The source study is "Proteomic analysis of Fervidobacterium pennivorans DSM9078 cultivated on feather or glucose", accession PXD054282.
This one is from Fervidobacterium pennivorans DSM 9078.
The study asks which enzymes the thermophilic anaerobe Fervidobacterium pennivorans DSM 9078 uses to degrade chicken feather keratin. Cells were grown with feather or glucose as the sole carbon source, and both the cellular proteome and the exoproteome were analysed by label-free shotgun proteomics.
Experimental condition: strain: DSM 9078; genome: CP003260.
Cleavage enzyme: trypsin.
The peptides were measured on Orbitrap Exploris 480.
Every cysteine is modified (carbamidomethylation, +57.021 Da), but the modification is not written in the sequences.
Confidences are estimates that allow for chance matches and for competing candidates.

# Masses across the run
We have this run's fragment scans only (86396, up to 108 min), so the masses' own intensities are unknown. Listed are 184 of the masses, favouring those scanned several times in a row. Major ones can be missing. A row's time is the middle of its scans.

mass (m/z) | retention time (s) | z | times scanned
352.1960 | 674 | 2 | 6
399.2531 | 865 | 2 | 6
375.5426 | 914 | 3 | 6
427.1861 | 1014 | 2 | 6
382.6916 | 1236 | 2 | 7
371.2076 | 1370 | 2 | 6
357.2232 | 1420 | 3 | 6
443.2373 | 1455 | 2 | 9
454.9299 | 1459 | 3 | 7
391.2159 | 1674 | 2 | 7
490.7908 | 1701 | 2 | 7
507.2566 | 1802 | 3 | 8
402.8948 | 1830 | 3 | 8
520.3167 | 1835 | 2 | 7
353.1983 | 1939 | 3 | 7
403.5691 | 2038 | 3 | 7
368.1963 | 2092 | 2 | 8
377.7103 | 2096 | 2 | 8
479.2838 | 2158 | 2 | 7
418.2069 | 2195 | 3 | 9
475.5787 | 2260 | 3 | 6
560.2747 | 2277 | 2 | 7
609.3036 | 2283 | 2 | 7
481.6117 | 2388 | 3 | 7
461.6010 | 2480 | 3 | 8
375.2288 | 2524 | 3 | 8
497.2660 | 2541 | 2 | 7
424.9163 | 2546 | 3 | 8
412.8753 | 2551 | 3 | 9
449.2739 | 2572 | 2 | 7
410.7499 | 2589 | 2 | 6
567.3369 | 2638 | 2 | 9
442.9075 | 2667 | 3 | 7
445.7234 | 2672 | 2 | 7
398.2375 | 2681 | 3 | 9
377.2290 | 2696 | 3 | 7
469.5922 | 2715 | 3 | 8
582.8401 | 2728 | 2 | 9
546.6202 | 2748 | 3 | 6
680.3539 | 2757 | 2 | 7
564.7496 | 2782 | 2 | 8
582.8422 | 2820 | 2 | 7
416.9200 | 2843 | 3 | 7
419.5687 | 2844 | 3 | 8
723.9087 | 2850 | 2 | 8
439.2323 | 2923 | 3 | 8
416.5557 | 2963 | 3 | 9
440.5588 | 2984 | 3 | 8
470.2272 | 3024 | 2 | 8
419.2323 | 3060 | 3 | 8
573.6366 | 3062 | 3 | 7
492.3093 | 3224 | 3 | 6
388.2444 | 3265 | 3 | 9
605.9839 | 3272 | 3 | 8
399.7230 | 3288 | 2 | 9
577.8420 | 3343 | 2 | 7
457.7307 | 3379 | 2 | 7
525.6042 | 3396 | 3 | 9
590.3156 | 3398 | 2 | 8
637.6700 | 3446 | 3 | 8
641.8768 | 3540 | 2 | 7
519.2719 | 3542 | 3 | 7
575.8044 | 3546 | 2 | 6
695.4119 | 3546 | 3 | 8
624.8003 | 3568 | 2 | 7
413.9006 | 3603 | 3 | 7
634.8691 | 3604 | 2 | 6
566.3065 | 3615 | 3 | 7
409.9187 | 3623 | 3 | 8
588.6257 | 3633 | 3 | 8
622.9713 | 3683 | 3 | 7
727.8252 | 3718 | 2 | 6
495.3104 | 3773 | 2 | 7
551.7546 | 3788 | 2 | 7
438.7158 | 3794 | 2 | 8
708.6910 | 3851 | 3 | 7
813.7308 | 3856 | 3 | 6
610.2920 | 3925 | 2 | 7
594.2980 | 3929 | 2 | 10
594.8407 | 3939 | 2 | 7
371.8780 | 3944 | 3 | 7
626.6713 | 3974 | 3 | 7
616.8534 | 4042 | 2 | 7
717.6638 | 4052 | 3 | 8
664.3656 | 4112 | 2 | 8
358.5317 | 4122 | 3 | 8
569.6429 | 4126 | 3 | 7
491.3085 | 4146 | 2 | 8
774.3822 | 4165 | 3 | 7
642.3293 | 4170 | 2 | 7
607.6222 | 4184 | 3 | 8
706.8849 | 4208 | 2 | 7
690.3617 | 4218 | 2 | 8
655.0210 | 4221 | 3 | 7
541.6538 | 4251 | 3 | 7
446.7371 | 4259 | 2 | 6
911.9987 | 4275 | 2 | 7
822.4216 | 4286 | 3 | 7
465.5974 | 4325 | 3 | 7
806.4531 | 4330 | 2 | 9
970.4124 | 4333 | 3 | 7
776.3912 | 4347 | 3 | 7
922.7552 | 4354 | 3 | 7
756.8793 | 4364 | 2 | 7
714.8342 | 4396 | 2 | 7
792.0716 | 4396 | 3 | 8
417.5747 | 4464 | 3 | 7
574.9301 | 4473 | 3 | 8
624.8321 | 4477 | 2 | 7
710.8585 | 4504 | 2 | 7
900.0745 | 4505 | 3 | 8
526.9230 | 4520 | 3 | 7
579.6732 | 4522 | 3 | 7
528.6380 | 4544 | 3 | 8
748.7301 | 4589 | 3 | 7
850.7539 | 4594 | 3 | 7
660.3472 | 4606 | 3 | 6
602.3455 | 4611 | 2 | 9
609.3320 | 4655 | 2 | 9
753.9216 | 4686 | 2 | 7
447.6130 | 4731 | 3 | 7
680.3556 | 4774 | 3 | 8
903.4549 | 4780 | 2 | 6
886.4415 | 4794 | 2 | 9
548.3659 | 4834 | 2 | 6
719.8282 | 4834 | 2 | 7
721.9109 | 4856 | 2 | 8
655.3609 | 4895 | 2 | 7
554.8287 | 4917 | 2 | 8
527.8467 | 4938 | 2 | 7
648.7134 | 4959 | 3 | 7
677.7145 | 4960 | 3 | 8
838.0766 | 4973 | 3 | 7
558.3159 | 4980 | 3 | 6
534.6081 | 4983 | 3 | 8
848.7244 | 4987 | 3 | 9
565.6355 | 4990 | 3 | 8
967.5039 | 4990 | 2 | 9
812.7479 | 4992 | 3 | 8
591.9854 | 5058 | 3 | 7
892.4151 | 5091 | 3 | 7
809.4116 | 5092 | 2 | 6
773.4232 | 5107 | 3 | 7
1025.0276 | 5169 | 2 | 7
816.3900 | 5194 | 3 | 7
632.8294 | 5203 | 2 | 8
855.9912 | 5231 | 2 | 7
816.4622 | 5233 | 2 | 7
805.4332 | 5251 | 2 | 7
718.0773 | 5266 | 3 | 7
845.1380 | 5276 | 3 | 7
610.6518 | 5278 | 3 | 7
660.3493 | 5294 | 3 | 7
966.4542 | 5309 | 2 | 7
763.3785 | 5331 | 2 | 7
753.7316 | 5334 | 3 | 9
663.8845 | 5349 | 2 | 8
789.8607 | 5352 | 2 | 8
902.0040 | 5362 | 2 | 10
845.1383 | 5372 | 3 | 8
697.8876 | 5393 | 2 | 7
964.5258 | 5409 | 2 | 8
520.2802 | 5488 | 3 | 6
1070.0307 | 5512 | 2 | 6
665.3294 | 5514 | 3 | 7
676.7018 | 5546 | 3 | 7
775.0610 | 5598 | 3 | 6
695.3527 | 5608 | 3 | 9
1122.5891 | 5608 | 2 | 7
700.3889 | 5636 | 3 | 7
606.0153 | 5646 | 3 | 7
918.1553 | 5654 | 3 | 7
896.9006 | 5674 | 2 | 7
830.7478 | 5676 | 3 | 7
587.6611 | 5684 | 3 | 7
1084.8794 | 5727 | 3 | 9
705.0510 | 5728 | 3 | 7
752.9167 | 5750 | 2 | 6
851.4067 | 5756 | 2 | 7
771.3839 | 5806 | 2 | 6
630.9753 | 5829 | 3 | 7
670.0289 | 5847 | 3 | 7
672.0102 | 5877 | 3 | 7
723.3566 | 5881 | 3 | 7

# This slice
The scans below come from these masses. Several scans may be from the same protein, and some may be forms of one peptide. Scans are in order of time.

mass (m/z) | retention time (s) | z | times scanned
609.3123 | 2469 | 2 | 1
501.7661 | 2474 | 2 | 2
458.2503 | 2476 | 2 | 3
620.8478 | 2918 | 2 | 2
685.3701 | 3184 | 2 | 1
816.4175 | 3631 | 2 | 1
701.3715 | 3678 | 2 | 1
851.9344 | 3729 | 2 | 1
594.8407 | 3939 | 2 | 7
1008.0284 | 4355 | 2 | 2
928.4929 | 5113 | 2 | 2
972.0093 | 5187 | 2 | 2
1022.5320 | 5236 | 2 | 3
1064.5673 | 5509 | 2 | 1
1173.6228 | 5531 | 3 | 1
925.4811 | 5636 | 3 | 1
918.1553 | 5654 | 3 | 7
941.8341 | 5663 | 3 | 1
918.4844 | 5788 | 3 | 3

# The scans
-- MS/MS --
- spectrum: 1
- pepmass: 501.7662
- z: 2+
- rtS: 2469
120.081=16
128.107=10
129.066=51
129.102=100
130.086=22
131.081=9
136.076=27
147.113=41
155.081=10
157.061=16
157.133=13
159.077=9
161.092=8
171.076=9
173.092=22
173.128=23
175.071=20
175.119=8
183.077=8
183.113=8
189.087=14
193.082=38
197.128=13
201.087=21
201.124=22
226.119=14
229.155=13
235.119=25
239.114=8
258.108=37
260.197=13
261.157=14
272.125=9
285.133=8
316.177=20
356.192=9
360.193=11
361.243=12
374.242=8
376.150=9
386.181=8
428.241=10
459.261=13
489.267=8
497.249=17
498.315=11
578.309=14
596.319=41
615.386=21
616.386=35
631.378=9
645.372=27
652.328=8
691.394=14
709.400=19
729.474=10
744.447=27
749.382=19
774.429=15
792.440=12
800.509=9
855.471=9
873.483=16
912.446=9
Explained peaks: 193.082 y2 +SS, 235.119 b2 +HP, 497.249 b4 +VY, 596.319 b5 +V, 709.400 b6 +L, 175.071 y2-H2O, 316.177 b3-H2O, 578.309 b5-H2O, 691.394 b6-H2O, 792.440 b7-H2O, 360.193 int. PVY, 459.261 int. PVYV, 136.076 Y immonium
Suggested sequence: HPVYVLTSS (confidence 0.99)
Source protein: Serine-pyruvate aminotransferase/archaeal aspartate aminotransferase (Ferpe_0342, H9UAE0)

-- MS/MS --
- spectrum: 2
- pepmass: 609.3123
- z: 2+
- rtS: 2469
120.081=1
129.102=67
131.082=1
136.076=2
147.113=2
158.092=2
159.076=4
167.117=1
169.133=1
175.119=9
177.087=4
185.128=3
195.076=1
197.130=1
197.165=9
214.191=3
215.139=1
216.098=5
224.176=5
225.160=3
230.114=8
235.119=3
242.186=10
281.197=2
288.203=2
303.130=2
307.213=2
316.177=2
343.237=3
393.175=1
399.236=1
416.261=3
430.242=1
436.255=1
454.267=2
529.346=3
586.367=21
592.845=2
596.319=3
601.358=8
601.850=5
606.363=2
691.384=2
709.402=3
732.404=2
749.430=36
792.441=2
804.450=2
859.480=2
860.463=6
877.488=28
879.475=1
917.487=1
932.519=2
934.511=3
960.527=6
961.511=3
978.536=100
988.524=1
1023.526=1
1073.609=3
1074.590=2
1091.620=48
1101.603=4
Compared with scan 1, the neutral mass is about 215.09 Da heavier. Shared peaks include that scan's b2, b5 and b6.
Explained peaks: 177.087 y2 +TG, 235.119 b2 +HP, 596.319 b5 +VYV, 709.402 b6 +L, 159.076 y2-H2O, 216.098 y3-H2O, 303.130 y4-H2O, 316.177 b3-H2O, 691.384 b6-H2O, 792.441 b7-H2O, 879.475 b8-H2O, 1023.526 b10-H2O, 136.076 Y immonium
Suggested sequence: HPVYVLTSSGTG (confidence 0.85)
Source protein: Serine-pyruvate aminotransferase/archaeal aspartate aminotransferase (Ferpe_0342, H9UAE0)

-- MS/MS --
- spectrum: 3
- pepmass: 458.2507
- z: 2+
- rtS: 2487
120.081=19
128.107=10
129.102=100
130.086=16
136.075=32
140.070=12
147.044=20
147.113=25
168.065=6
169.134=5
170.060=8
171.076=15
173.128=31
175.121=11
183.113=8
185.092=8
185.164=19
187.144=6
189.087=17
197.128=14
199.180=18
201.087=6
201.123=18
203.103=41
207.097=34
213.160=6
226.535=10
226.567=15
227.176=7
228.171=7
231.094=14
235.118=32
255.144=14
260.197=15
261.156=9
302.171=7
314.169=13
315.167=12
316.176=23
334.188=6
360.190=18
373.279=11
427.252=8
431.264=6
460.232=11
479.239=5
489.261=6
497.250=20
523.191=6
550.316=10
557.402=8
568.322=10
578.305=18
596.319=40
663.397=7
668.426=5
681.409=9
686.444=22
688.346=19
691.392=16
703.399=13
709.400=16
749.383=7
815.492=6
Relative to scan 1, this peptide measures about 87.03 Da lighter. Shared peaks include scan 1's b2, b4, b5 and b6.
Explained peaks: 207.097 y2 +TS, 235.118 b2 +HP, 334.188 b3 +V, 497.250 b4 +Y, 596.319 b5 +V, 709.400 b6 +L, 189.087 y2-H2O, 302.171 y3-H2O, 316.176 b3-H2O, 479.239 b4-H2O, 578.305 b5-H2O, 691.392 b6-H2O, 568.322 a5, 681.409 a6, 360.190 int. PVY, 136.075 Y immonium
Suggested sequence: HPVYVLTS (confidence 0.98)
Source protein: Serine-pyruvate aminotransferase/archaeal aspartate aminotransferase (Ferpe_0342, H9UAE0)

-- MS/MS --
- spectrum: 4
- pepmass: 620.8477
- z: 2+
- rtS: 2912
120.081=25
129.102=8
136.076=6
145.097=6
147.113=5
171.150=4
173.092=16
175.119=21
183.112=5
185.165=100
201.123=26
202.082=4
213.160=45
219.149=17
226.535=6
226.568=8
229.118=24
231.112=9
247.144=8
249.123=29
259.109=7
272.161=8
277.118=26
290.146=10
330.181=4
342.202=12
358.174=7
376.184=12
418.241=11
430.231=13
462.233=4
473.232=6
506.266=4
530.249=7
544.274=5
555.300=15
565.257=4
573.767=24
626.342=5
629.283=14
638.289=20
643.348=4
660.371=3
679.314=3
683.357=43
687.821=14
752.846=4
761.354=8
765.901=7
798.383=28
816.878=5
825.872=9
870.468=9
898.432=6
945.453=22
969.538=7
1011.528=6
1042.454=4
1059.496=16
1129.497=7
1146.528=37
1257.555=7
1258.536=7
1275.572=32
Explained peaks: 147.113 y1 +K, 430.231 y4 +PGE, 544.274 y5 +N, 643.348 y6 +V, 870.468 y8 +NL, 969.538 y9 +V, 173.092 b2 +TA, 272.161 b3 +V, 129.102 y1-H2O, 145.097 a2
Suggested sequence: TAVVNLVNPGEK (confidence 0.90)
Source protein: Serine-pyruvate aminotransferase/archaeal aspartate aminotransferase (Ferpe_0342, H9UAE0)

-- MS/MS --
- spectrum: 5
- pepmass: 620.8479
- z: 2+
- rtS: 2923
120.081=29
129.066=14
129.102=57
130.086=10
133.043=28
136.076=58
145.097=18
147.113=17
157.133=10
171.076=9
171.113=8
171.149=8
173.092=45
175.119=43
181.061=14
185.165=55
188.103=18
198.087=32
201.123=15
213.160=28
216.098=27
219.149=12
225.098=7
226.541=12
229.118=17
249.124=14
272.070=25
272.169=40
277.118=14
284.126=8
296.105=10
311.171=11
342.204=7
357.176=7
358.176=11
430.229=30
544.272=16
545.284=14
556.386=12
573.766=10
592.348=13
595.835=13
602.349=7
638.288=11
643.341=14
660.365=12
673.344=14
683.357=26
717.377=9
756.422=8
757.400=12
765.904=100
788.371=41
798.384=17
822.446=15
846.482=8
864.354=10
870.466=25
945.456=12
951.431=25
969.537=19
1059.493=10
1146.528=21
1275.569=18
The same precursor as scan 4 and at about the same time. Shared peaks include that scan's b2, y1, y4, y5, y6, y8 and y9.
Explained peaks: 147.113 y1 +K, 430.229 y4 +PGE, 544.272 y5 +N, 643.341 y6 +V, 756.422 y7 +L, 870.466 y8 +N, 969.537 y9 +V, 173.092 b2 +TA, 129.102 y1-H2O, 130.086 y1-NH3, 145.097 a2
Suggested sequence: TAVVNLVNPGEK (confidence 0.99)
Source protein: Serine-pyruvate aminotransferase/archaeal aspartate aminotransferase (Ferpe_0342, H9UAE0)

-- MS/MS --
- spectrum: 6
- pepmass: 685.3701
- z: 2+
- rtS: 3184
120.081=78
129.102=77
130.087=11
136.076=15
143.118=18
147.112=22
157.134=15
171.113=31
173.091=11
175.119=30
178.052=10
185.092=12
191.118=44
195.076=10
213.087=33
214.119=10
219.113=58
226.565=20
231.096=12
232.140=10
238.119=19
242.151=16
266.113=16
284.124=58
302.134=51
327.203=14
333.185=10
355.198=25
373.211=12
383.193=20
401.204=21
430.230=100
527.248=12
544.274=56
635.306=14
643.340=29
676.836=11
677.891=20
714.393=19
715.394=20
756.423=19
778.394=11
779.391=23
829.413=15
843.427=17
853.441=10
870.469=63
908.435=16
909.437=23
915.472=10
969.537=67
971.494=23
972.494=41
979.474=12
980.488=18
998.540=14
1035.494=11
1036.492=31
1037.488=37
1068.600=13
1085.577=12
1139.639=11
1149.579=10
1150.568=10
Compared with scan 5, the neutral mass is about 129.04 Da heavier. Recurring here: that scan's y1, y4, y5, y6, y7, y8 and y9. Moved by the same mass: scan 5's b2 to 302.134 (b3 here).
Explained peaks: 147.112 y1 +K, 430.230 y4 +PGE, 544.274 y5 +N, 643.340 y6 +V, 756.423 y7 +L, 870.469 y8 +N, 969.537 y9 +V, 1068.600 y10 +V, 1139.639 y11 +A, 231.096 b2 +ET, 302.134 b3 +A, 401.204 b4 +V, 129.102 y1-H2O, 130.087 y1-NH3, 527.248 y5-NH3, 853.441 y8-NH3, 213.087 b2-H2O, 284.124 b3-H2O, 383.193 b4-H2O, 373.211 a4, 327.203 int. VNL
Suggested sequence: ETAVVNLVNPGEK (confidence 0.99)
Source protein: Serine-pyruvate aminotransferase/archaeal aspartate aminotransferase (Ferpe_0342, H9UAE0)

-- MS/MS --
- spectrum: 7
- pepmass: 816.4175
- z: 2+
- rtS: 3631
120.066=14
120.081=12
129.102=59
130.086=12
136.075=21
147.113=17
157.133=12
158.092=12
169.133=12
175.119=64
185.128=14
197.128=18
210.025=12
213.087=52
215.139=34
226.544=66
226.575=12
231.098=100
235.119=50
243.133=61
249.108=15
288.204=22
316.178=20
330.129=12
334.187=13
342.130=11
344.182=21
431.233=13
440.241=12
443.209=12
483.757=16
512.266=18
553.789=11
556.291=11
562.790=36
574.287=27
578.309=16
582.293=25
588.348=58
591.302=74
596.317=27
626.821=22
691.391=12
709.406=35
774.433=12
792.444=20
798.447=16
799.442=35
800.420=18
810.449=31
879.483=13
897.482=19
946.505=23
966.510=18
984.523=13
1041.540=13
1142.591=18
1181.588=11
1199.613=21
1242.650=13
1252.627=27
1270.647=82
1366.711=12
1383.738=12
Against scan 2, this peptide measures about 414.21 Da heavier. The peaks in common include scan 2's b2, b5 and b6. Moved by the same mass: scan 2's y2 to 591.302 (y6 here).
Explained peaks: 120.066 y1 +T, 249.108 y2 +E, 591.302 y6, 235.119 b2 +HP, 334.187 b3 +V, 596.317 b5 +YV, 709.406 b6 +L, 810.449 b7 +T, 897.482 b8 +S, 984.523 b9 +S, 1041.540 b10 +G, 1142.591 b11 +T, 1199.613 b12 +G, 1270.647 b13 +A, 1383.738 b14 +L, 231.098 y2-H2O, 344.182 y3-H2O, 316.178 b3-H2O, 578.309 b5-H2O, 691.391 b6-H2O, 792.444 b7-H2O, 879.483 b8-H2O, 440.241 b8-H2O 2+, 966.510 b9-H2O, 483.757 b9-H2O 2+, 512.266 b10-H2O 2+, 562.790 b11-H2O 2+, 1181.588 b12-H2O, 1252.627 b13-H2O, 626.821 b13-H2O 2+, 1242.650 a13, 157.133 int. AL-CO, 169.133 int. PV-CO, 185.128 int. AL, 197.128 int. PV, 215.139 int. LT, 243.133 int. LE, 136.075 Y immonium
Suggested sequence: HPVYVLTSSGTGALET (confidence 0.99)
Source protein: Serine-pyruvate aminotransferase/archaeal aspartate aminotransferase (Ferpe_0342, H9UAE0)

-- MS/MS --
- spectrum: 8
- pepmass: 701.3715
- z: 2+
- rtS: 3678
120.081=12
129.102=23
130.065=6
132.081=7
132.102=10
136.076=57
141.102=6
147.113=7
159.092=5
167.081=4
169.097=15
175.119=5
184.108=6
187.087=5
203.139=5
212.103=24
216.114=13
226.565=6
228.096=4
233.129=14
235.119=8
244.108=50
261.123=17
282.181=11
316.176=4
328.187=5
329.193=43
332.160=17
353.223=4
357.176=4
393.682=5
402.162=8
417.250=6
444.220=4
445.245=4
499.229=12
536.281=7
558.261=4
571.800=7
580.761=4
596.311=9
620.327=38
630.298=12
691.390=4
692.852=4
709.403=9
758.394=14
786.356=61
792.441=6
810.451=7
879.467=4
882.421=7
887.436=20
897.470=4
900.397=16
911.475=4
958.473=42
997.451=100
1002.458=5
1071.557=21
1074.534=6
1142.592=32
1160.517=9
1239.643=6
Compared with scan 7, this peptide measures about 230.09 Da lighter. Shared peaks include that scan's b2, b6, b7 and b11.
Explained peaks: 132.102 y1 +L, 203.139 y2 +A, 235.119 b2 +HP, 709.403 b6, 810.451 b7 +T, 1142.592 b11, 571.800 b11 2+, 316.176 b3-H2O, 691.390 b6-H2O, 792.441 b7-H2O, 879.467 b8-H2O, 692.852 parent-NH3 2+, 136.076 Y immonium
Suggested sequence: HPVYVLTSSGTGAL (confidence 0.95)
Source protein: Serine-pyruvate aminotransferase/archaeal aspartate aminotransferase (Ferpe_0342, H9UAE0)

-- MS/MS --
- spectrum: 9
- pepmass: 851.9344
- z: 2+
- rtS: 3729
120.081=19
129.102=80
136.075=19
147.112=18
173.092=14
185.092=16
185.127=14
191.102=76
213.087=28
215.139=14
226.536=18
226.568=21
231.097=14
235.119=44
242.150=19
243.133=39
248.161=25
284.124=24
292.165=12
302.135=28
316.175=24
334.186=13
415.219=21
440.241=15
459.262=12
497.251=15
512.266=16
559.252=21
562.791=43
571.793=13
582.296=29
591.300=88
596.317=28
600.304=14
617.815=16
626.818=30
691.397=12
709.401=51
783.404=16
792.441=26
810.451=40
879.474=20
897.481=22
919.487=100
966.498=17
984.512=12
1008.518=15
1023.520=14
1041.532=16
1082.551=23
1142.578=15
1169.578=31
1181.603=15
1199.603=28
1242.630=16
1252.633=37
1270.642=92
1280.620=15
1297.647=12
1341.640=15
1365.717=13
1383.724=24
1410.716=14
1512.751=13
Compared with scan 7, this peptide measures about 71.03 Da heavier. The peaks in common include scan 7's b7, b8, b9, b10, b11, b12, b13 and b14. Moved by the same mass: scan 7's y1 to 191.102 (y2 here).
Explained peaks: 191.102 y2 +TA, 235.119 b2 +HP, 334.186 b3 +V, 497.251 b4 +Y, 596.317 b5 +V, 709.401 b6 +L, 810.451 b7 +T, 897.481 b8 +S, 984.512 b9 +S, 1041.532 b10 +G, 1142.578 b11 +T, 571.793 b11 2+, 1199.603 b12 +G, 600.304 b12 2+, 1270.642 b13 +A, 1383.724 b14 +L, 173.092 y2-H2O, 302.135 y3-H2O, 415.219 y4-H2O, 316.175 b3-H2O, 691.397 b6-H2O, 792.441 b7-H2O, 879.474 b8-H2O, 440.241 b8-H2O 2+, 966.498 b9-H2O, 1023.520 b10-H2O, 512.266 b10-H2O 2+, 562.791 b11-H2O 2+, 1181.603 b12-H2O, 591.300 b12-H2O 2+, 1252.633 b13-H2O, 626.818 b13-H2O 2+, 1365.717 b14-H2O, 185.127 int. AL, 213.087 int. ET-H2O, 215.139 int. LT, 231.097 int. ET, 242.150 int. GAL, 243.133 int. LE, 459.262 int. PVYV, 136.075 Y immonium
Suggested sequence: HPVYVLTSSGTGALETA (confidence 0.99)
Source protein: Serine-pyruvate aminotransferase/archaeal aspartate aminotransferase (Ferpe_0342, H9UAE0)

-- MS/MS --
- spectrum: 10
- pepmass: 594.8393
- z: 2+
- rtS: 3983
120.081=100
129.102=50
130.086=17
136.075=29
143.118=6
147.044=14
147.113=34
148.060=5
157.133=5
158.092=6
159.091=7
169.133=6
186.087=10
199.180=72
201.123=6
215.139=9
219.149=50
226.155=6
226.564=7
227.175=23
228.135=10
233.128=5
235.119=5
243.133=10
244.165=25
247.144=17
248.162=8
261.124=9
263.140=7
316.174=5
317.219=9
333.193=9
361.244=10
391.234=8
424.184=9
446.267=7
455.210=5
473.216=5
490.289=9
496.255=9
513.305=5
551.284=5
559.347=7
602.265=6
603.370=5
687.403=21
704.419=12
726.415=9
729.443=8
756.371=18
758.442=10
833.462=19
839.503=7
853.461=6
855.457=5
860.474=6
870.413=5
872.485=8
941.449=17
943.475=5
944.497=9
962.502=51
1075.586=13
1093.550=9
Explained peaks: 147.113 y1 +K, 248.162 y2 +T, 361.244 y3 +L, 490.289 y4 +E, 603.370 y5 +L, 704.419 y6 +T, 833.462 y7 +E, 962.502 y8 +E, 1075.586 y9 +L, 227.175 b2 +LL, 129.102 y1-H2O, 130.086 y1-NH3, 944.497 y8-H2O, 199.180 a2
Suggested sequence: LLEETLELTK (confidence 0.99)
Source protein: Serine-pyruvate aminotransferase/archaeal aspartate aminotransferase (Ferpe_0342, H9UAE0)
Probable second peptide in the scan: INVKDVGLANAGAIEGLK (3+, m/z 594.67): 228.135 b2, 317.219 y3, 559.347 y5, 687.403 y7, 726.415 b7, 758.442 y8, 839.503 b8, 872.485 y9

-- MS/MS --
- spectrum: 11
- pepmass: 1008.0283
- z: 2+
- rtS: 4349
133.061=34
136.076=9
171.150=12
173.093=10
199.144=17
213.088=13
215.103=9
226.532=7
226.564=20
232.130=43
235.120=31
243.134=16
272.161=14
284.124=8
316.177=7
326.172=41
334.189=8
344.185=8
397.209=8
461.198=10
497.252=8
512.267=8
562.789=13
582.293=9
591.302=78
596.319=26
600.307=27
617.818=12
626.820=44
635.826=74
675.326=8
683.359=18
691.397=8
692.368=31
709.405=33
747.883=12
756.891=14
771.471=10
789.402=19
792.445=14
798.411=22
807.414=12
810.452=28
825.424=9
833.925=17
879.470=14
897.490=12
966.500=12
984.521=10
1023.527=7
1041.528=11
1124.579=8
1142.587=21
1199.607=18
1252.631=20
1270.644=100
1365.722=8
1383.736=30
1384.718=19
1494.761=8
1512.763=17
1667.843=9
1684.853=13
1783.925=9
Compared with scan 9, the neutral mass is about 312.19 Da heavier. Recurring here: that scan's b8, b9, b10, b11, b12, b12 2+, b13 and b14.
Explained peaks: 133.061 y1 +N, 232.130 y2 +V, 235.120 b2 +HP, 334.189 b3 +V, 497.252 b4 +Y, 596.319 b5 +V, 709.405 b6 +L, 810.452 b7 +T, 897.490 b8 +S, 984.521 b9 +S, 1041.528 b10 +G, 1142.587 b11 +T, 1199.607 b12 +G, 600.307 b12 2+, 1270.644 b13 +A, 635.826 b13 2+, 1383.736 b14 +L, 692.368 b14 2+, 1512.763 b15 +E, 756.891 b15 2+, 807.414 b16 2+ +T, 1684.853 b17 +A, 1783.925 b18 +V, 215.103 y2-NH3, 316.177 b3-H2O, 691.397 b6-H2O, 792.445 b7-H2O, 879.470 b8-H2O, 966.500 b9-H2O, 1023.527 b10-H2O, 512.267 b10-H2O 2+, 1124.579 b11-H2O, 562.789 b11-H2O 2+, 591.302 b12-H2O 2+, 1252.631 b13-H2O, 626.820 b13-H2O 2+, 1365.722 b14-H2O, 683.359 b14-H2O 2+, 1494.761 b15-H2O, 747.883 b15-H2O 2+, 798.411 b16-H2O 2+, 833.925 b17-H2O 2+, 171.150 int. VV-CO, 173.093 int. TA, 199.144 int. VV, 243.134 int. LE, 272.161 int. TAV, 326.172 int. LET-H2O, 344.185 int. LET, 136.076 Y immonium
Suggested sequence: HPVYVLTSSGTGALETAVVN (confidence 0.99)
Source protein: Serine-pyruvate aminotransferase/archaeal aspartate aminotransferase (Ferpe_0342, H9UAE0)

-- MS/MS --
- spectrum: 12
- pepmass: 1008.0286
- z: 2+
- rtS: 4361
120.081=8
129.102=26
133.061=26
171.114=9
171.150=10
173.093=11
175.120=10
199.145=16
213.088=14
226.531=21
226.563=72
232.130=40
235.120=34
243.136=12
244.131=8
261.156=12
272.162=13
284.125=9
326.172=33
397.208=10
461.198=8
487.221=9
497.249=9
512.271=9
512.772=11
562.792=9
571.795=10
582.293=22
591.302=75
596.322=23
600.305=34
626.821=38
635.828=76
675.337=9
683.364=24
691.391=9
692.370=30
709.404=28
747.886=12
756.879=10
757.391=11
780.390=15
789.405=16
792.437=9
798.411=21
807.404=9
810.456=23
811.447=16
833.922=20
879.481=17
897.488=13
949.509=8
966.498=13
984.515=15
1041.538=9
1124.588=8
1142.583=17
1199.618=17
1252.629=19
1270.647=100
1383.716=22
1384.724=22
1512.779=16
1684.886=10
The same precursor as scan 11 and at about the same time. The peaks in common include that scan's b14, b14 2+, b15, b15 2+, b16 2+, b17, y1 and y2.
Explained peaks: 133.061 y1 +N, 232.130 y2 +V, 235.120 b2 +HP, 497.249 b4 +VY, 596.322 b5 +V, 709.404 b6 +L, 810.456 b7 +T, 897.488 b8 +S, 984.515 b9 +S, 1041.538 b10 +G, 1142.583 b11 +T, 571.795 b11 2+, 1199.618 b12 +G, 600.305 b12 2+, 1270.647 b13 +A, 635.828 b13 2+, 1383.716 b14 +L, 692.370 b14 2+, 1512.779 b15 +E, 756.879 b15 2+, 807.404 b16 2+ +T, 1684.886 b17 +A, 691.391 b6-H2O, 792.437 b7-H2O, 879.481 b8-H2O, 966.498 b9-H2O, 512.271 b10-H2O 2+, 1124.588 b11-H2O, 562.792 b11-H2O 2+, 591.302 b12-H2O 2+, 1252.629 b13-H2O, 626.821 b13-H2O 2+, 683.364 b14-H2O 2+, 747.886 b15-H2O 2+, 798.411 b16-H2O 2+, 833.922 b17-H2O 2+, 171.114 int. AV, 171.150 int. VV-CO, 173.093 int. TA, 199.145 int. VV, 243.136 int. LE, 272.162 int. TAV, 1384.724 b14 13C
Suggested sequence: HPVYVLTSSGTGALETAVVN (confidence 0.99)
Source protein: Serine-pyruvate aminotransferase/archaeal aspartate aminotransferase (Ferpe_0342, H9UAE0)

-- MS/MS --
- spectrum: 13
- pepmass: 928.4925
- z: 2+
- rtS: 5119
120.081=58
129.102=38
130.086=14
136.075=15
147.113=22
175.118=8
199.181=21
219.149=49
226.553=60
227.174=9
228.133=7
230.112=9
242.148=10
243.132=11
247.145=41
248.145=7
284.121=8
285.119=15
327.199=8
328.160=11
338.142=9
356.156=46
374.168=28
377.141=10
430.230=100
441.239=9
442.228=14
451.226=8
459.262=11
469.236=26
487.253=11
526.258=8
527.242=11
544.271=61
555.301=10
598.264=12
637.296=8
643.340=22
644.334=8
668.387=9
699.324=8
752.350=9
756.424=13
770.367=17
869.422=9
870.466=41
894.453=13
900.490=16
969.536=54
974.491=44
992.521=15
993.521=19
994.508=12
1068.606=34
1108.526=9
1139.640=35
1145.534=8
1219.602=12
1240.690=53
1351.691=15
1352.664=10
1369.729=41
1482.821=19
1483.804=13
Compared with scan 6, this peptide measures about 486.24 Da heavier. Recurring here: that scan's y4, y5, y6, y7, y8, y9, y10 and y11.
Explained peaks: 147.113 y1 +K, 430.230 y4 +PGE, 544.271 y5 +N, 643.340 y6 +V, 756.424 y7 +L, 870.466 y8 +N, 969.536 y9 +V, 1068.606 y10 +V, 1139.640 y11 +A, 1240.690 y12 +T, 1369.729 y13 +E, 1482.821 y14 +L, 374.168 b5, 487.253 b6 +L, 129.102 y1-H2O, 130.086 y1-NH3, 526.258 y5-H2O, 527.242 y5-NH3, 285.119 b4-H2O, 356.156 b5-H2O, 469.236 b6-H2O, 699.324 b8-H2O, 770.367 b9-H2O, 228.133 int. NL, 230.112 int. TGA, 242.148 int. GAL, 243.132 int. LE
Suggested sequence: SGTGALETAVVNLVNPGEK (confidence 0.99)
Source protein: Serine-pyruvate aminotransferase/archaeal aspartate aminotransferase (Ferpe_0342, H9UAE0)

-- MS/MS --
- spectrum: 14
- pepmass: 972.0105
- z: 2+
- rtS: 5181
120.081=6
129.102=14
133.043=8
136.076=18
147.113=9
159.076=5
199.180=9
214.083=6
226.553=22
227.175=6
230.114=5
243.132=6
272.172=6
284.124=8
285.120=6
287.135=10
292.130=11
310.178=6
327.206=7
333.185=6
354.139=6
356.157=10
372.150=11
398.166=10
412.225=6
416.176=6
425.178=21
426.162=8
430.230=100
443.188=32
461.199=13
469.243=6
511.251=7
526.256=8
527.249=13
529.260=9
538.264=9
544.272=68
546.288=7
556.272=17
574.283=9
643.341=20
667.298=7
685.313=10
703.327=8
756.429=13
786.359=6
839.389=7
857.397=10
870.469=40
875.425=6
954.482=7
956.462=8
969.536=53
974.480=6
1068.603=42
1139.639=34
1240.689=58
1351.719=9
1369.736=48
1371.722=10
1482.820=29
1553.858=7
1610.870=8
Relative to scan 13, this peptide measures about 87.04 Da heavier. Shared peaks include scan 13's y7, y8, y9, y10, y11, y12, y13 and y14. Shifted by that mass: that scan's b5 to 461.199 (b6 here), b6 to 574.283 (b7 here).
Explained peaks: 147.113 y1 +K, 430.230 y4 +PGE, 544.272 y5 +N, 643.341 y6 +V, 756.429 y7 +L, 870.469 y8 +N, 969.536 y9 +V, 1068.603 y10 +V, 1139.639 y11 +A, 1240.689 y12 +T, 1369.736 y13 +E, 1482.820 y14 +L, 1553.858 y15 +A, 461.199 b6, 574.283 b7 +L, 703.327 b8 +E, 974.480 b11 +TAV, 129.102 y1-H2O, 527.249 y5-NH3, 1351.719 y13-H2O, 214.083 b3-H2O, 372.150 b5-H2O, 443.188 b6-H2O, 556.272 b7-H2O, 685.313 b8-H2O, 786.359 b9-H2O, 857.397 b10-H2O, 956.462 b11-H2O, 546.288 a7, 159.076 int. GT, 230.114 int. TGA, 243.132 int. LE, 284.124 int. PGE, 287.135 int. GTGA, 398.166 int. NPGE
Suggested sequence: SSGTGALETAVVNLVNPGEK (confidence 0.99)
Source protein: Serine-pyruvate aminotransferase/archaeal aspartate aminotransferase (Ferpe_0342, H9UAE0)

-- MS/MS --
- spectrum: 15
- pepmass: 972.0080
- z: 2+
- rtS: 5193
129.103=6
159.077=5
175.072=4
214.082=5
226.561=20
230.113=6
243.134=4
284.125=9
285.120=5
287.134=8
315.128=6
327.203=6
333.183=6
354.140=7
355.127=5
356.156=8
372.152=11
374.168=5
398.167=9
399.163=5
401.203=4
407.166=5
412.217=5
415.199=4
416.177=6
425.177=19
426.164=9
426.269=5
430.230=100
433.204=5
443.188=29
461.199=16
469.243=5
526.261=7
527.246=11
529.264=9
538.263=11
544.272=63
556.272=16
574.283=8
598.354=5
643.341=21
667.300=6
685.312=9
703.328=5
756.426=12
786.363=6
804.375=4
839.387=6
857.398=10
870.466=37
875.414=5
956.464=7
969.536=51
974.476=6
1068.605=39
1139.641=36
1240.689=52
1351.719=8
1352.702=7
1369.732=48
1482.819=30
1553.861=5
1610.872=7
Same precursor as scan 14 and at about the same time. The peaks in common include that scan's y8, y9, y10, y11, y12, y13, y14 and y15.
Explained peaks: 430.230 y4, 544.272 y5 +N, 643.341 y6 +V, 756.426 y7 +L, 870.466 y8 +N, 969.536 y9 +V, 1068.605 y10 +V, 1139.641 y11 +A, 1240.689 y12 +T, 1369.732 y13 +E, 1482.819 y14 +L, 1553.861 y15 +A, 1610.872 y16 +G, 175.072 b2 +SS, 461.199 b6, 574.283 b7 +L, 703.328 b8 +E, 804.375 b9 +T, 875.414 b10 +A, 974.476 b11 +V, 129.103 y1-H2O, 412.217 y4-H2O, 526.261 y5-H2O, 527.246 y5-NH3, 1351.719 y13-H2O, 1352.702 y13-NH3, 214.082 b3-H2O, 315.128 b4-H2O, 372.152 b5-H2O, 443.188 b6-H2O, 556.272 b7-H2O, 685.312 b8-H2O, 786.363 b9-H2O, 857.398 b10-H2O, 956.464 b11-H2O, 433.204 a6, 159.077 int. GT, 230.113 int. TGA, 243.134 int. LE, 284.125 int. PGE, 287.134 int. GTGA, 327.203 int. VNL, 398.167 int. NPGE, 401.203 int. ETAV, 426.269 int. VVNL
Suggested sequence: SSGTGALETAVVNLVNPGEK (confidence 0.99)
Source protein: Serine-pyruvate aminotransferase/archaeal aspartate aminotransferase (Ferpe_0342, H9UAE0)

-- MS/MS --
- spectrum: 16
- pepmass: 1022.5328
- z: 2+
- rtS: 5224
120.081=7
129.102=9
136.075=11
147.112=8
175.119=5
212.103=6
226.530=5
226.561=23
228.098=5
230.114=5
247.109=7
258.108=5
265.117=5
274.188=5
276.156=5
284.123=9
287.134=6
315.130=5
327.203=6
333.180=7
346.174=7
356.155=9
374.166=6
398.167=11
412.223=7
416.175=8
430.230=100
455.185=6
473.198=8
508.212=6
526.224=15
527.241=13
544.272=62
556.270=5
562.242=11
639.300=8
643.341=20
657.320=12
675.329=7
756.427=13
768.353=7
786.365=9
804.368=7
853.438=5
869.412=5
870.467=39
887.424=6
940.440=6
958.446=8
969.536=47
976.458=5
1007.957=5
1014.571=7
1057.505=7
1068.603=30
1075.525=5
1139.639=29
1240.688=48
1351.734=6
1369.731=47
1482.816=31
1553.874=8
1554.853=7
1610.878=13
Against scan 14, the neutral mass is about 101.04 Da heavier. Recurring here: scan 14's y7, y8, y9, y10, y11, y12, y13 and y14. Moved by the same mass: scan 14's b6 to 562.242 (b7 here), b7 to 675.329 (b8 here), b8 to 804.368 (b9 here), b11 to 1075.525 (b12 here).
Explained peaks: 147.112 y1 +K, 276.156 y2 +E, 333.180 y3 +G, 430.230 y4 +P, 544.272 y5 +N, 643.341 y6 +V, 756.427 y7 +L, 870.467 y8 +N, 969.536 y9 +V, 1068.603 y10 +V, 1139.639 y11 +A, 1240.688 y12 +T, 1369.731 y13 +E, 1482.816 y14 +L, 1610.878 y16 +GA, 562.242 b7, 675.329 b8 +L, 804.368 b9 +E, 976.458 b11 +TA, 1075.525 b12 +V, 129.102 y1-H2O, 412.223 y4-H2O, 527.241 y5-NH3, 853.438 y8-NH3, 258.108 b3-H2O, 315.130 b4-H2O, 416.175 b5-H2O, 473.198 b6-H2O, 657.320 b8-H2O, 786.365 b9-H2O, 958.446 b11-H2O, 212.103 int. NP, 230.114 int. TGA, 284.123 int. PGE, 287.134 int. GTGA, 327.203 int. VNL, 398.167 int. NPGE
Suggested sequence: TSSGTGALETAVVNLVNPGEK (confidence 0.99)
Source protein: Serine-pyruvate aminotransferase/archaeal aspartate aminotransferase (Ferpe_0342, H9UAE0)

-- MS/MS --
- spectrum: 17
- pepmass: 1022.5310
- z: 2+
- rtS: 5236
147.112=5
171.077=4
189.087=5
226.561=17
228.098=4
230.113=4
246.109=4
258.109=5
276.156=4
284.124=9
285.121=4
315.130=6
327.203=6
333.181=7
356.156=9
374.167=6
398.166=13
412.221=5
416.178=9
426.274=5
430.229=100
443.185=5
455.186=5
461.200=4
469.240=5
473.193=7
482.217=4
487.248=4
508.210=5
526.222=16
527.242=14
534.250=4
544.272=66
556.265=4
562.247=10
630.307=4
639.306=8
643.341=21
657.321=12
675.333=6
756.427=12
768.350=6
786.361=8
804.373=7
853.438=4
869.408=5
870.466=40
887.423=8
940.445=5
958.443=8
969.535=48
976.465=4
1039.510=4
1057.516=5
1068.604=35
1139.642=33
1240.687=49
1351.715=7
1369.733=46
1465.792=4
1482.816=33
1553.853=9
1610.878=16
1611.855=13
Same precursor as scan 16 and at about the same time. Shared peaks include that scan's y8, y9, y10, y11, y12, y13, y14 and y16.
Explained peaks: 147.112 y1 +K, 276.156 y2 +E, 333.181 y3 +G, 430.229 y4 +P, 544.272 y5 +N, 643.341 y6 +V, 756.427 y7 +L, 870.466 y8 +N, 969.535 y9 +V, 1068.604 y10 +V, 1139.642 y11 +A, 1240.687 y12 +T, 1369.733 y13 +E, 1482.816 y14 +L, 1553.853 y15 +A, 1610.878 y16 +G, 189.087 b2 +TS, 562.247 b7, 675.333 b8 +L, 804.373 b9 +E, 976.465 b11 +TA, 412.221 y4-H2O, 527.242 y5-NH3, 853.438 y8-NH3, 1351.715 y13-H2O, 1465.792 y14-NH3, 171.077 b2-H2O, 258.109 b3-H2O, 315.130 b4-H2O, 416.178 b5-H2O, 657.321 b8-H2O, 786.361 b9-H2O, 958.443 b11-H2O, 1057.516 b12-H2O, 534.250 a7, 228.098 int. SGT-H2O, 230.113 int. TGA, 246.109 int. SGT, 284.124 int. PGE, 327.203 int. VNL, 398.166 int. NPGE, 426.274 int. VVNL
Suggested sequence: TSSGTGALETAVVNLVNPGEK (confidence 0.99)
Source protein: Serine-pyruvate aminotransferase/archaeal aspartate aminotransferase (Ferpe_0342, H9UAE0)

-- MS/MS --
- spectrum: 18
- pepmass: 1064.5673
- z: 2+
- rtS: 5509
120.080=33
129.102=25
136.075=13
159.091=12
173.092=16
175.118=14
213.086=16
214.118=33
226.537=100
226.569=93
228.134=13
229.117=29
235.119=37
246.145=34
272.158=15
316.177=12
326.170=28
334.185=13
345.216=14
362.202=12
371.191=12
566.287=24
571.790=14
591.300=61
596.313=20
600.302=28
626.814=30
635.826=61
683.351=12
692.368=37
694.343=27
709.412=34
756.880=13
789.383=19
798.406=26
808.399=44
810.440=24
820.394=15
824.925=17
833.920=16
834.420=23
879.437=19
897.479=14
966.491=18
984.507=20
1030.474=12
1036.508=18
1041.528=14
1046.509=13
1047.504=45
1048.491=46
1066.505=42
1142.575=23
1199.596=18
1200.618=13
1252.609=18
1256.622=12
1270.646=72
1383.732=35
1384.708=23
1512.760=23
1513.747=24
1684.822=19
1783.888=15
Relative to scan 12, the neutral mass is about 113.08 Da heavier. Recurring here: scan 12's b12, b12 2+, b13, b13 2+, b14, b14 2+, b15 and b15 2+. Shifted by that mass: scan 12's y1 to 246.145 (y2 here), y2 to 345.216 (y3 here).
Explained peaks: 246.145 y2 +NL, 345.216 y3 +V, 235.119 b2 +HP, 334.185 b3 +V, 596.313 b5 +YV, 709.412 b6 +L, 810.440 b7 +T, 897.479 b8 +S, 984.507 b9 +S, 1041.528 b10 +G, 1142.575 b11 +T, 571.790 b11 2+, 1199.596 b12 +G, 600.302 b12 2+, 1270.646 b13 +A, 635.826 b13 2+, 1383.732 b14 +L, 692.368 b14 2+, 1512.760 b15 +E, 756.880 b15 2+, 1684.822 b17 +TA, 1783.888 b18 +V, 228.134 y2-H2O, 229.117 y2-NH3, 316.177 b3-H2O, 966.491 b9-H2O, 591.300 b12-H2O 2+, 1252.609 b13-H2O, 626.814 b13-H2O 2+, 683.351 b14-H2O 2+, 798.406 b16-H2O 2+, 833.920 b17-H2O 2+, 173.092 int. TA, 214.118 int. VN, 272.158 int. TAV, 362.202 int. VYV, 371.191 int. GALE, 136.075 Y immonium, 834.420 b17-H2O 2+ 13C
Suggested sequence: HPVYVLTSSGTGALETAVVNL (confidence 0.99)
Source protein: Serine-pyruvate aminotransferase/archaeal aspartate aminotransferase (Ferpe_0342, H9UAE0)

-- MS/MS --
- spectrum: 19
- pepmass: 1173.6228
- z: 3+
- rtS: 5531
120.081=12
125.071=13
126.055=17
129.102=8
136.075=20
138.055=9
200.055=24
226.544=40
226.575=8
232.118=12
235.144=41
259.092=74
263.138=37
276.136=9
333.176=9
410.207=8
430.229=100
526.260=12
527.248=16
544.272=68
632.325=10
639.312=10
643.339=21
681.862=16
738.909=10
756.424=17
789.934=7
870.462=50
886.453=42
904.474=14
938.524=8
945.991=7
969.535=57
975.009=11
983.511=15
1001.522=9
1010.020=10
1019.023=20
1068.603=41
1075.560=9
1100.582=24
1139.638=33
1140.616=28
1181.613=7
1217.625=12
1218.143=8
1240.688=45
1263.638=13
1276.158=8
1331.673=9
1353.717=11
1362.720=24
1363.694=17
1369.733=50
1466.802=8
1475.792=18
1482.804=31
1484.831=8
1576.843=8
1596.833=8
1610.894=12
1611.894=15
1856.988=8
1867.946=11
Compared with scan 16, this peptide measures about 1474.80 Da heavier. Shared peaks include scan 16's y7, y8, y9, y10, y11, y12, y13 and y14.
Explained peaks: 333.176 y3 +GEK, 430.229 y4 +P, 544.272 y5 +N, 643.339 y6 +V, 756.424 y7 +L, 870.462 y8 +N, 969.535 y9 +V, 1068.603 y10 +V, 1139.638 y11 +A, 1240.688 y12 +T, 1369.733 y13 +E, 1482.804 y14 +L, 263.138 b2 +YV, 410.207 b3 +F, 639.312 b5 +QT, 904.474 b7 +KH, 1001.522 b8 +P, 1100.582 b9 +V, 1263.638 b10 +Y, 632.325 b10 2+, 1362.720 b11 +V, 681.862 b11 2+, 1475.792 b12 +L, 1576.843 b13 +T, 983.511 b18 2+, 1019.023 b19 2+ +A, 1075.560 b20 2+ +L, 129.102 y1-H2O, 526.260 y5-H2O, 527.248 y5-NH3, 886.453 b7-H2O, 945.991 b17-H2O 2+, 1010.020 b19-H2O 2+, 1181.613 b22-H2O 2+, 1217.625 b23-NH3 2+, 235.144 a2, 276.136 int. FQ, 120.081 F immonium, 136.075 Y immonium
Suggested sequence: YVFQTKHPVYVLTSSGTGALETAVVNLVNPGEK (confidence 0.99)
Source protein: Serine-pyruvate aminotransferase/archaeal aspartate aminotransferase (Ferpe_0342, H9UAE0)

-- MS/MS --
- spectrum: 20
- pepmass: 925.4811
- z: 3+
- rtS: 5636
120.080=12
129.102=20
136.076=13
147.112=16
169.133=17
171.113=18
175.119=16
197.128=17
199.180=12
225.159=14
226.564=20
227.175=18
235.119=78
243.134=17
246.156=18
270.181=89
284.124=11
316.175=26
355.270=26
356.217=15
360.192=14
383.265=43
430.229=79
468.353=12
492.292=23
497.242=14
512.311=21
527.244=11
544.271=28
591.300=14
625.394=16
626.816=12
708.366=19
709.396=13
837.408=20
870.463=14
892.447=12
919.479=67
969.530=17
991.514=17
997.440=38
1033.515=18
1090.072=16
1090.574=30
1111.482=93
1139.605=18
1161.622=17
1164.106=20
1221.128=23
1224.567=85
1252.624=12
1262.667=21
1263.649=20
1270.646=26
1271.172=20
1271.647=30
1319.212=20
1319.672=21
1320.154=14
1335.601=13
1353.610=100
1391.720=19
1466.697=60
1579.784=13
Explained peaks: nothing assigned
Suggested sequence: no peptide assigned

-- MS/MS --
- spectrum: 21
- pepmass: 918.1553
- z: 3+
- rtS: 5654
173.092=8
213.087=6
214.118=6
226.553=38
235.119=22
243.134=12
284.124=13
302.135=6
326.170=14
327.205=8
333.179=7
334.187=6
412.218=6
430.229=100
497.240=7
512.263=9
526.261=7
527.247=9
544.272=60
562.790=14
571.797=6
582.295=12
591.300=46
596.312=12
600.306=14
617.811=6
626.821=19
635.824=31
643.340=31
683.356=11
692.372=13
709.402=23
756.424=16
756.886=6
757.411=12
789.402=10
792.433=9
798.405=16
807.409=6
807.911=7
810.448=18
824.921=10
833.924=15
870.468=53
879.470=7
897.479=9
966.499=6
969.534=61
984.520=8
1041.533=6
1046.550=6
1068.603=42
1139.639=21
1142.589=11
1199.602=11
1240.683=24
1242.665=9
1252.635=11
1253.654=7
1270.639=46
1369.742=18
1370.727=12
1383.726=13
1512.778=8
Compared with scan 18, the neutral mass is about 624.32 Da heavier. Shared peaks include scan 18's b12, b12 2+, b13, b13 2+, b14, b14 2+, b15 and b15 2+. Shifted by that mass: that scan's y2 to 870.468 (y8 here), y3 to 969.534 (y9 here).
Explained peaks: 333.179 y3 +GEK, 430.229 y4 +P, 544.272 y5 +N, 643.340 y6 +V, 756.424 y7 +L, 870.468 y8 +N, 969.534 y9 +V, 1068.603 y10 +V, 1139.639 y11 +A, 1240.683 y12 +T, 1369.742 y13 +E, 235.119 b2 +HP, 334.187 b3 +V, 596.312 b5 +YV, 709.402 b6 +L, 810.448 b7 +T, 897.479 b8 +S, 984.520 b9 +S, 1041.533 b10 +G, 1142.589 b11 +T, 571.797 b11 2+, 1199.602 b12 +G, 600.306 b12 2+, 1270.639 b13 +A, 635.824 b13 2+, 1383.726 b14 +L, 692.372 b14 2+, 1512.778 b15 +E, 756.886 b15 2+, 807.409 b16 2+ +T, 412.218 y4-H2O, 526.261 y5-H2O, 527.247 y5-NH3, 792.433 b7-H2O, 879.470 b8-H2O, 966.499 b9-H2O, 512.263 b10-H2O 2+, 562.790 b11-H2O 2+, 591.300 b12-H2O 2+, 1252.635 b13-H2O, 626.821 b13-H2O 2+, 683.356 b14-H2O 2+, 798.405 b16-H2O 2+, 833.924 b17-H2O 2+, 1046.550 b21-H2O 2+, 173.092 int. TA, 214.118 int. VN, 243.134 int. LE, 284.124 int. PGE, 302.135 int. ETA, 807.911 b16 2+ 13C
Suggested sequence: HPVYVLTSSGTGALETAVVNLVNPGEK (confidence 0.99)
Source protein: Serine-pyruvate aminotransferase/archaeal aspartate aminotransferase (Ferpe_0342, H9UAE0)

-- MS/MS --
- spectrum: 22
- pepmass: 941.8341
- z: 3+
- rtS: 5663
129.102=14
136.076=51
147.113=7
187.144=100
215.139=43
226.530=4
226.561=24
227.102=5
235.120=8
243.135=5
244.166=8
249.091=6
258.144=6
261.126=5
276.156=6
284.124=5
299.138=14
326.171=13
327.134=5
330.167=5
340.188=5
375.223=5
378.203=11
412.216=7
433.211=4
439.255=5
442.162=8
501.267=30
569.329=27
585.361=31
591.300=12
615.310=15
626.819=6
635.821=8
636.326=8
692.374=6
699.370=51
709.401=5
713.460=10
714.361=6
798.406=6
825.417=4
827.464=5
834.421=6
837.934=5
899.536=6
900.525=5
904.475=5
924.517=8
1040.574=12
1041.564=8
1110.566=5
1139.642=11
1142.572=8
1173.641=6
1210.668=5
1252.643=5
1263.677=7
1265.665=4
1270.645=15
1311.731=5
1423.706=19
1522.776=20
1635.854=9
Relative to scan 21, the neutral mass is about 71.04 Da heavier. Shared peaks include that scan's b2, b6, b11, b13, b13 2+ and b14 2+. Moved by the same mass: scan 21's y4 to 501.267 (y5 here), y5 to 615.310 (y6 here), y7 to 827.464 (y8 here), y9 to 1040.574 (y10 here), y10 to 1139.642 (y11 here).
Explained peaks: 501.267 y5, 615.310 y6 +N, 827.464 y8 +LV, 1040.574 y10 +VN, 1139.642 y11 +V, 1210.668 y12 +A, 1311.731 y13 +T, 235.120 b2 +HP, 709.401 b6, 1142.572 b11, 1270.645 b13 +GA, 635.821 b13 2+, 692.374 b14 2+ +L, 330.167 y3-NH3, 591.300 b12-H2O 2+, 1252.643 b13-H2O, 626.819 b13-H2O 2+, 798.406 b16-H2O 2+, 284.124 int. PGE, 412.216 int. PGEK, 136.076 Y immonium, 636.326 b13 2+ 13C
Suggested sequence: HPVYVLTSSGTGALETAVVNLVNPGEKA (confidence 0.90)
Source protein: Serine-pyruvate aminotransferase/archaeal aspartate aminotransferase (Ferpe_0342, H9UAE0)

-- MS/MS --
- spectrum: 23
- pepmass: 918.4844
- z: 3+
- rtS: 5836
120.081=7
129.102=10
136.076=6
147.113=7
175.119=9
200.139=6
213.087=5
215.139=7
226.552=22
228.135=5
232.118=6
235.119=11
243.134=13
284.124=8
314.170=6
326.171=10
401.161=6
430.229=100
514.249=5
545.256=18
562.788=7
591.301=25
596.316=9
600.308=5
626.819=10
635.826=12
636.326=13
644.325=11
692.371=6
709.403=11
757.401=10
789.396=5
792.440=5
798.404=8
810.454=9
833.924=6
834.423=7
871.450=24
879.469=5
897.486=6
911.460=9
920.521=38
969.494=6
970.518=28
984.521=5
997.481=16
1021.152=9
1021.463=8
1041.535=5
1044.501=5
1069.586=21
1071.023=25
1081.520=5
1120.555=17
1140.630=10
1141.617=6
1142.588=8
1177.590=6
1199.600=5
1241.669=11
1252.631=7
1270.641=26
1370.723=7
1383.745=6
Against scan 21, the neutral mass is about 0.99 Da heavier. The peaks in common include scan 21's b11, b12, b12 2+, b13, b13 2+, b14, b14 2+ and y4. Shifted by that mass: scan 21's y5 to 545.256, y6 to 644.325, y7 to 757.401, y8 to 871.450, y9 to 970.518.
Explained peaks: 147.113 y1 +K, 430.229 y4 +PGE, 545.256 y5 +N[Deamidated], 644.325 y6 +V, 757.401 y7 +L, 871.450 y8 +N, 970.518 y9 +V, 1069.586 y10 +V, 1140.630 y11 +A, 1241.669 y12 +T, 1370.723 y13 +E, 235.119 b2 +HP, 596.316 b5 +VYV, 709.403 b6 +L, 810.454 b7 +T, 897.486 b8 +S, 984.521 b9 +S, 1041.535 b10 +G, 1142.588 b11 +T, 1199.600 b12 +G, 600.308 b12 2+, 1270.641 b13 +A, 635.826 b13 2+, 1383.745 b14 +L, 692.371 b14 2+, 129.102 y1-H2O, 792.440 b7-H2O, 879.469 b8-H2O, 562.788 b11-H2O 2+, 591.301 b12-H2O 2+, 1252.631 b13-H2O, 626.819 b13-H2O 2+, 798.404 b16-H2O 2+, 833.924 b17-H2O 2+, 200.139 int. NL-CO, 213.087 int. N[Deamidated]P, 215.139 int. LT, 228.135 int. NL, 243.134 int. LE, 284.124 int. PGE, 314.170 int. ALE, 136.076 Y immonium, 636.326 b13 2+ 13C, 834.423 b17-H2O 2+ 13C
Suggested sequence: HPVYVLTSSGTGALETAVVNLVN[Deamidated]PGEK (confidence 0.99)
Source protein: Serine-pyruvate aminotransferase/archaeal aspartate aminotransferase (Ferpe_0342, H9UAE0)

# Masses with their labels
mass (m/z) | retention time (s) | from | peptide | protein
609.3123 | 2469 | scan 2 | HPVYVLTSSGTG | Serine-pyruvate aminotransferase/archaeal aspartate aminotransferase (H9UAE0)
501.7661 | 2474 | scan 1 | HPVYVLTSS | Serine-pyruvate aminotransferase/archaeal aspartate aminotransferase (H9UAE0)
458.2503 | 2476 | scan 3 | HPVYVLTS | Serine-pyruvate aminotransferase/archaeal aspartate aminotransferase (H9UAE0)
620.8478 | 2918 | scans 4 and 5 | TAVVNLVNPGEK | Serine-pyruvate aminotransferase/archaeal aspartate aminotransferase (H9UAE0)
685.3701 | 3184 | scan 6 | ETAVVNLVNPGEK | Serine-pyruvate aminotransferase/archaeal aspartate aminotransferase (H9UAE0)
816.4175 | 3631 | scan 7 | HPVYVLTSSGTGALET | Serine-pyruvate aminotransferase/archaeal aspartate aminotransferase (H9UAE0)
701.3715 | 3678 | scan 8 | HPVYVLTSSGTGAL | Serine-pyruvate aminotransferase/archaeal aspartate aminotransferase (H9UAE0)
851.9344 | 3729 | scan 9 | HPVYVLTSSGTGALETA | Serine-pyruvate aminotransferase/archaeal aspartate aminotransferase (H9UAE0)
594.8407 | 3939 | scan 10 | LLEETLELTK | Serine-pyruvate aminotransferase/archaeal aspartate aminotransferase (H9UAE0)
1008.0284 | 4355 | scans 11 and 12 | HPVYVLTSSGTGALETAVVN | Serine-pyruvate aminotransferase/archaeal aspartate aminotransferase (H9UAE0)
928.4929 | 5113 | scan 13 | SGTGALETAVVNLVNPGEK | Serine-pyruvate aminotransferase/archaeal aspartate aminotransferase (H9UAE0)
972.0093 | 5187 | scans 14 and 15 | SSGTGALETAVVNLVNPGEK | Serine-pyruvate aminotransferase/archaeal aspartate aminotransferase (H9UAE0)
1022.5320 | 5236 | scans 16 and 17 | TSSGTGALETAVVNLVNPGEK | Serine-pyruvate aminotransferase/archaeal aspartate aminotransferase (H9UAE0)
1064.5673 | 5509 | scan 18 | HPVYVLTSSGTGALETAVVNL | Serine-pyruvate aminotransferase/archaeal aspartate aminotransferase (H9UAE0)
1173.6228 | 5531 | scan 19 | YVFQTKHPVYVLTSSGTGALETAVVNLVNPGEK | Serine-pyruvate aminotransferase/archaeal aspartate aminotransferase (H9UAE0)
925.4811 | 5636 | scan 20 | not assigned | -
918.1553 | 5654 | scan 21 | HPVYVLTSSGTGALETAVVNLVNPGEK | Serine-pyruvate aminotransferase/archaeal aspartate aminotransferase (H9UAE0)
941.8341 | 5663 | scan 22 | HPVYVLTSSGTGALETAVVNLVNPGEKA | Serine-pyruvate aminotransferase/archaeal aspartate aminotransferase (H9UAE0)
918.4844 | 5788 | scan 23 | HPVYVLTSSGTGALETAVVNLVN[Deamidated]PGEK | Serine-pyruvate aminotransferase/archaeal aspartate aminotransferase (H9UAE0)

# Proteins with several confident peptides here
- Scans 1, 2, 3, 4, 5, 6, 7, 8, 9, 10, 11, 12, 13, 14, 15, 16, 17, 18, 19, 21, 22 and 23: 17 peptides of Serine-pyruvate aminotransferase/archaeal aspartate aminotransferase (Ferpe_0342, H9UAE0). These scans cover residues 38-81 of its 380 residues.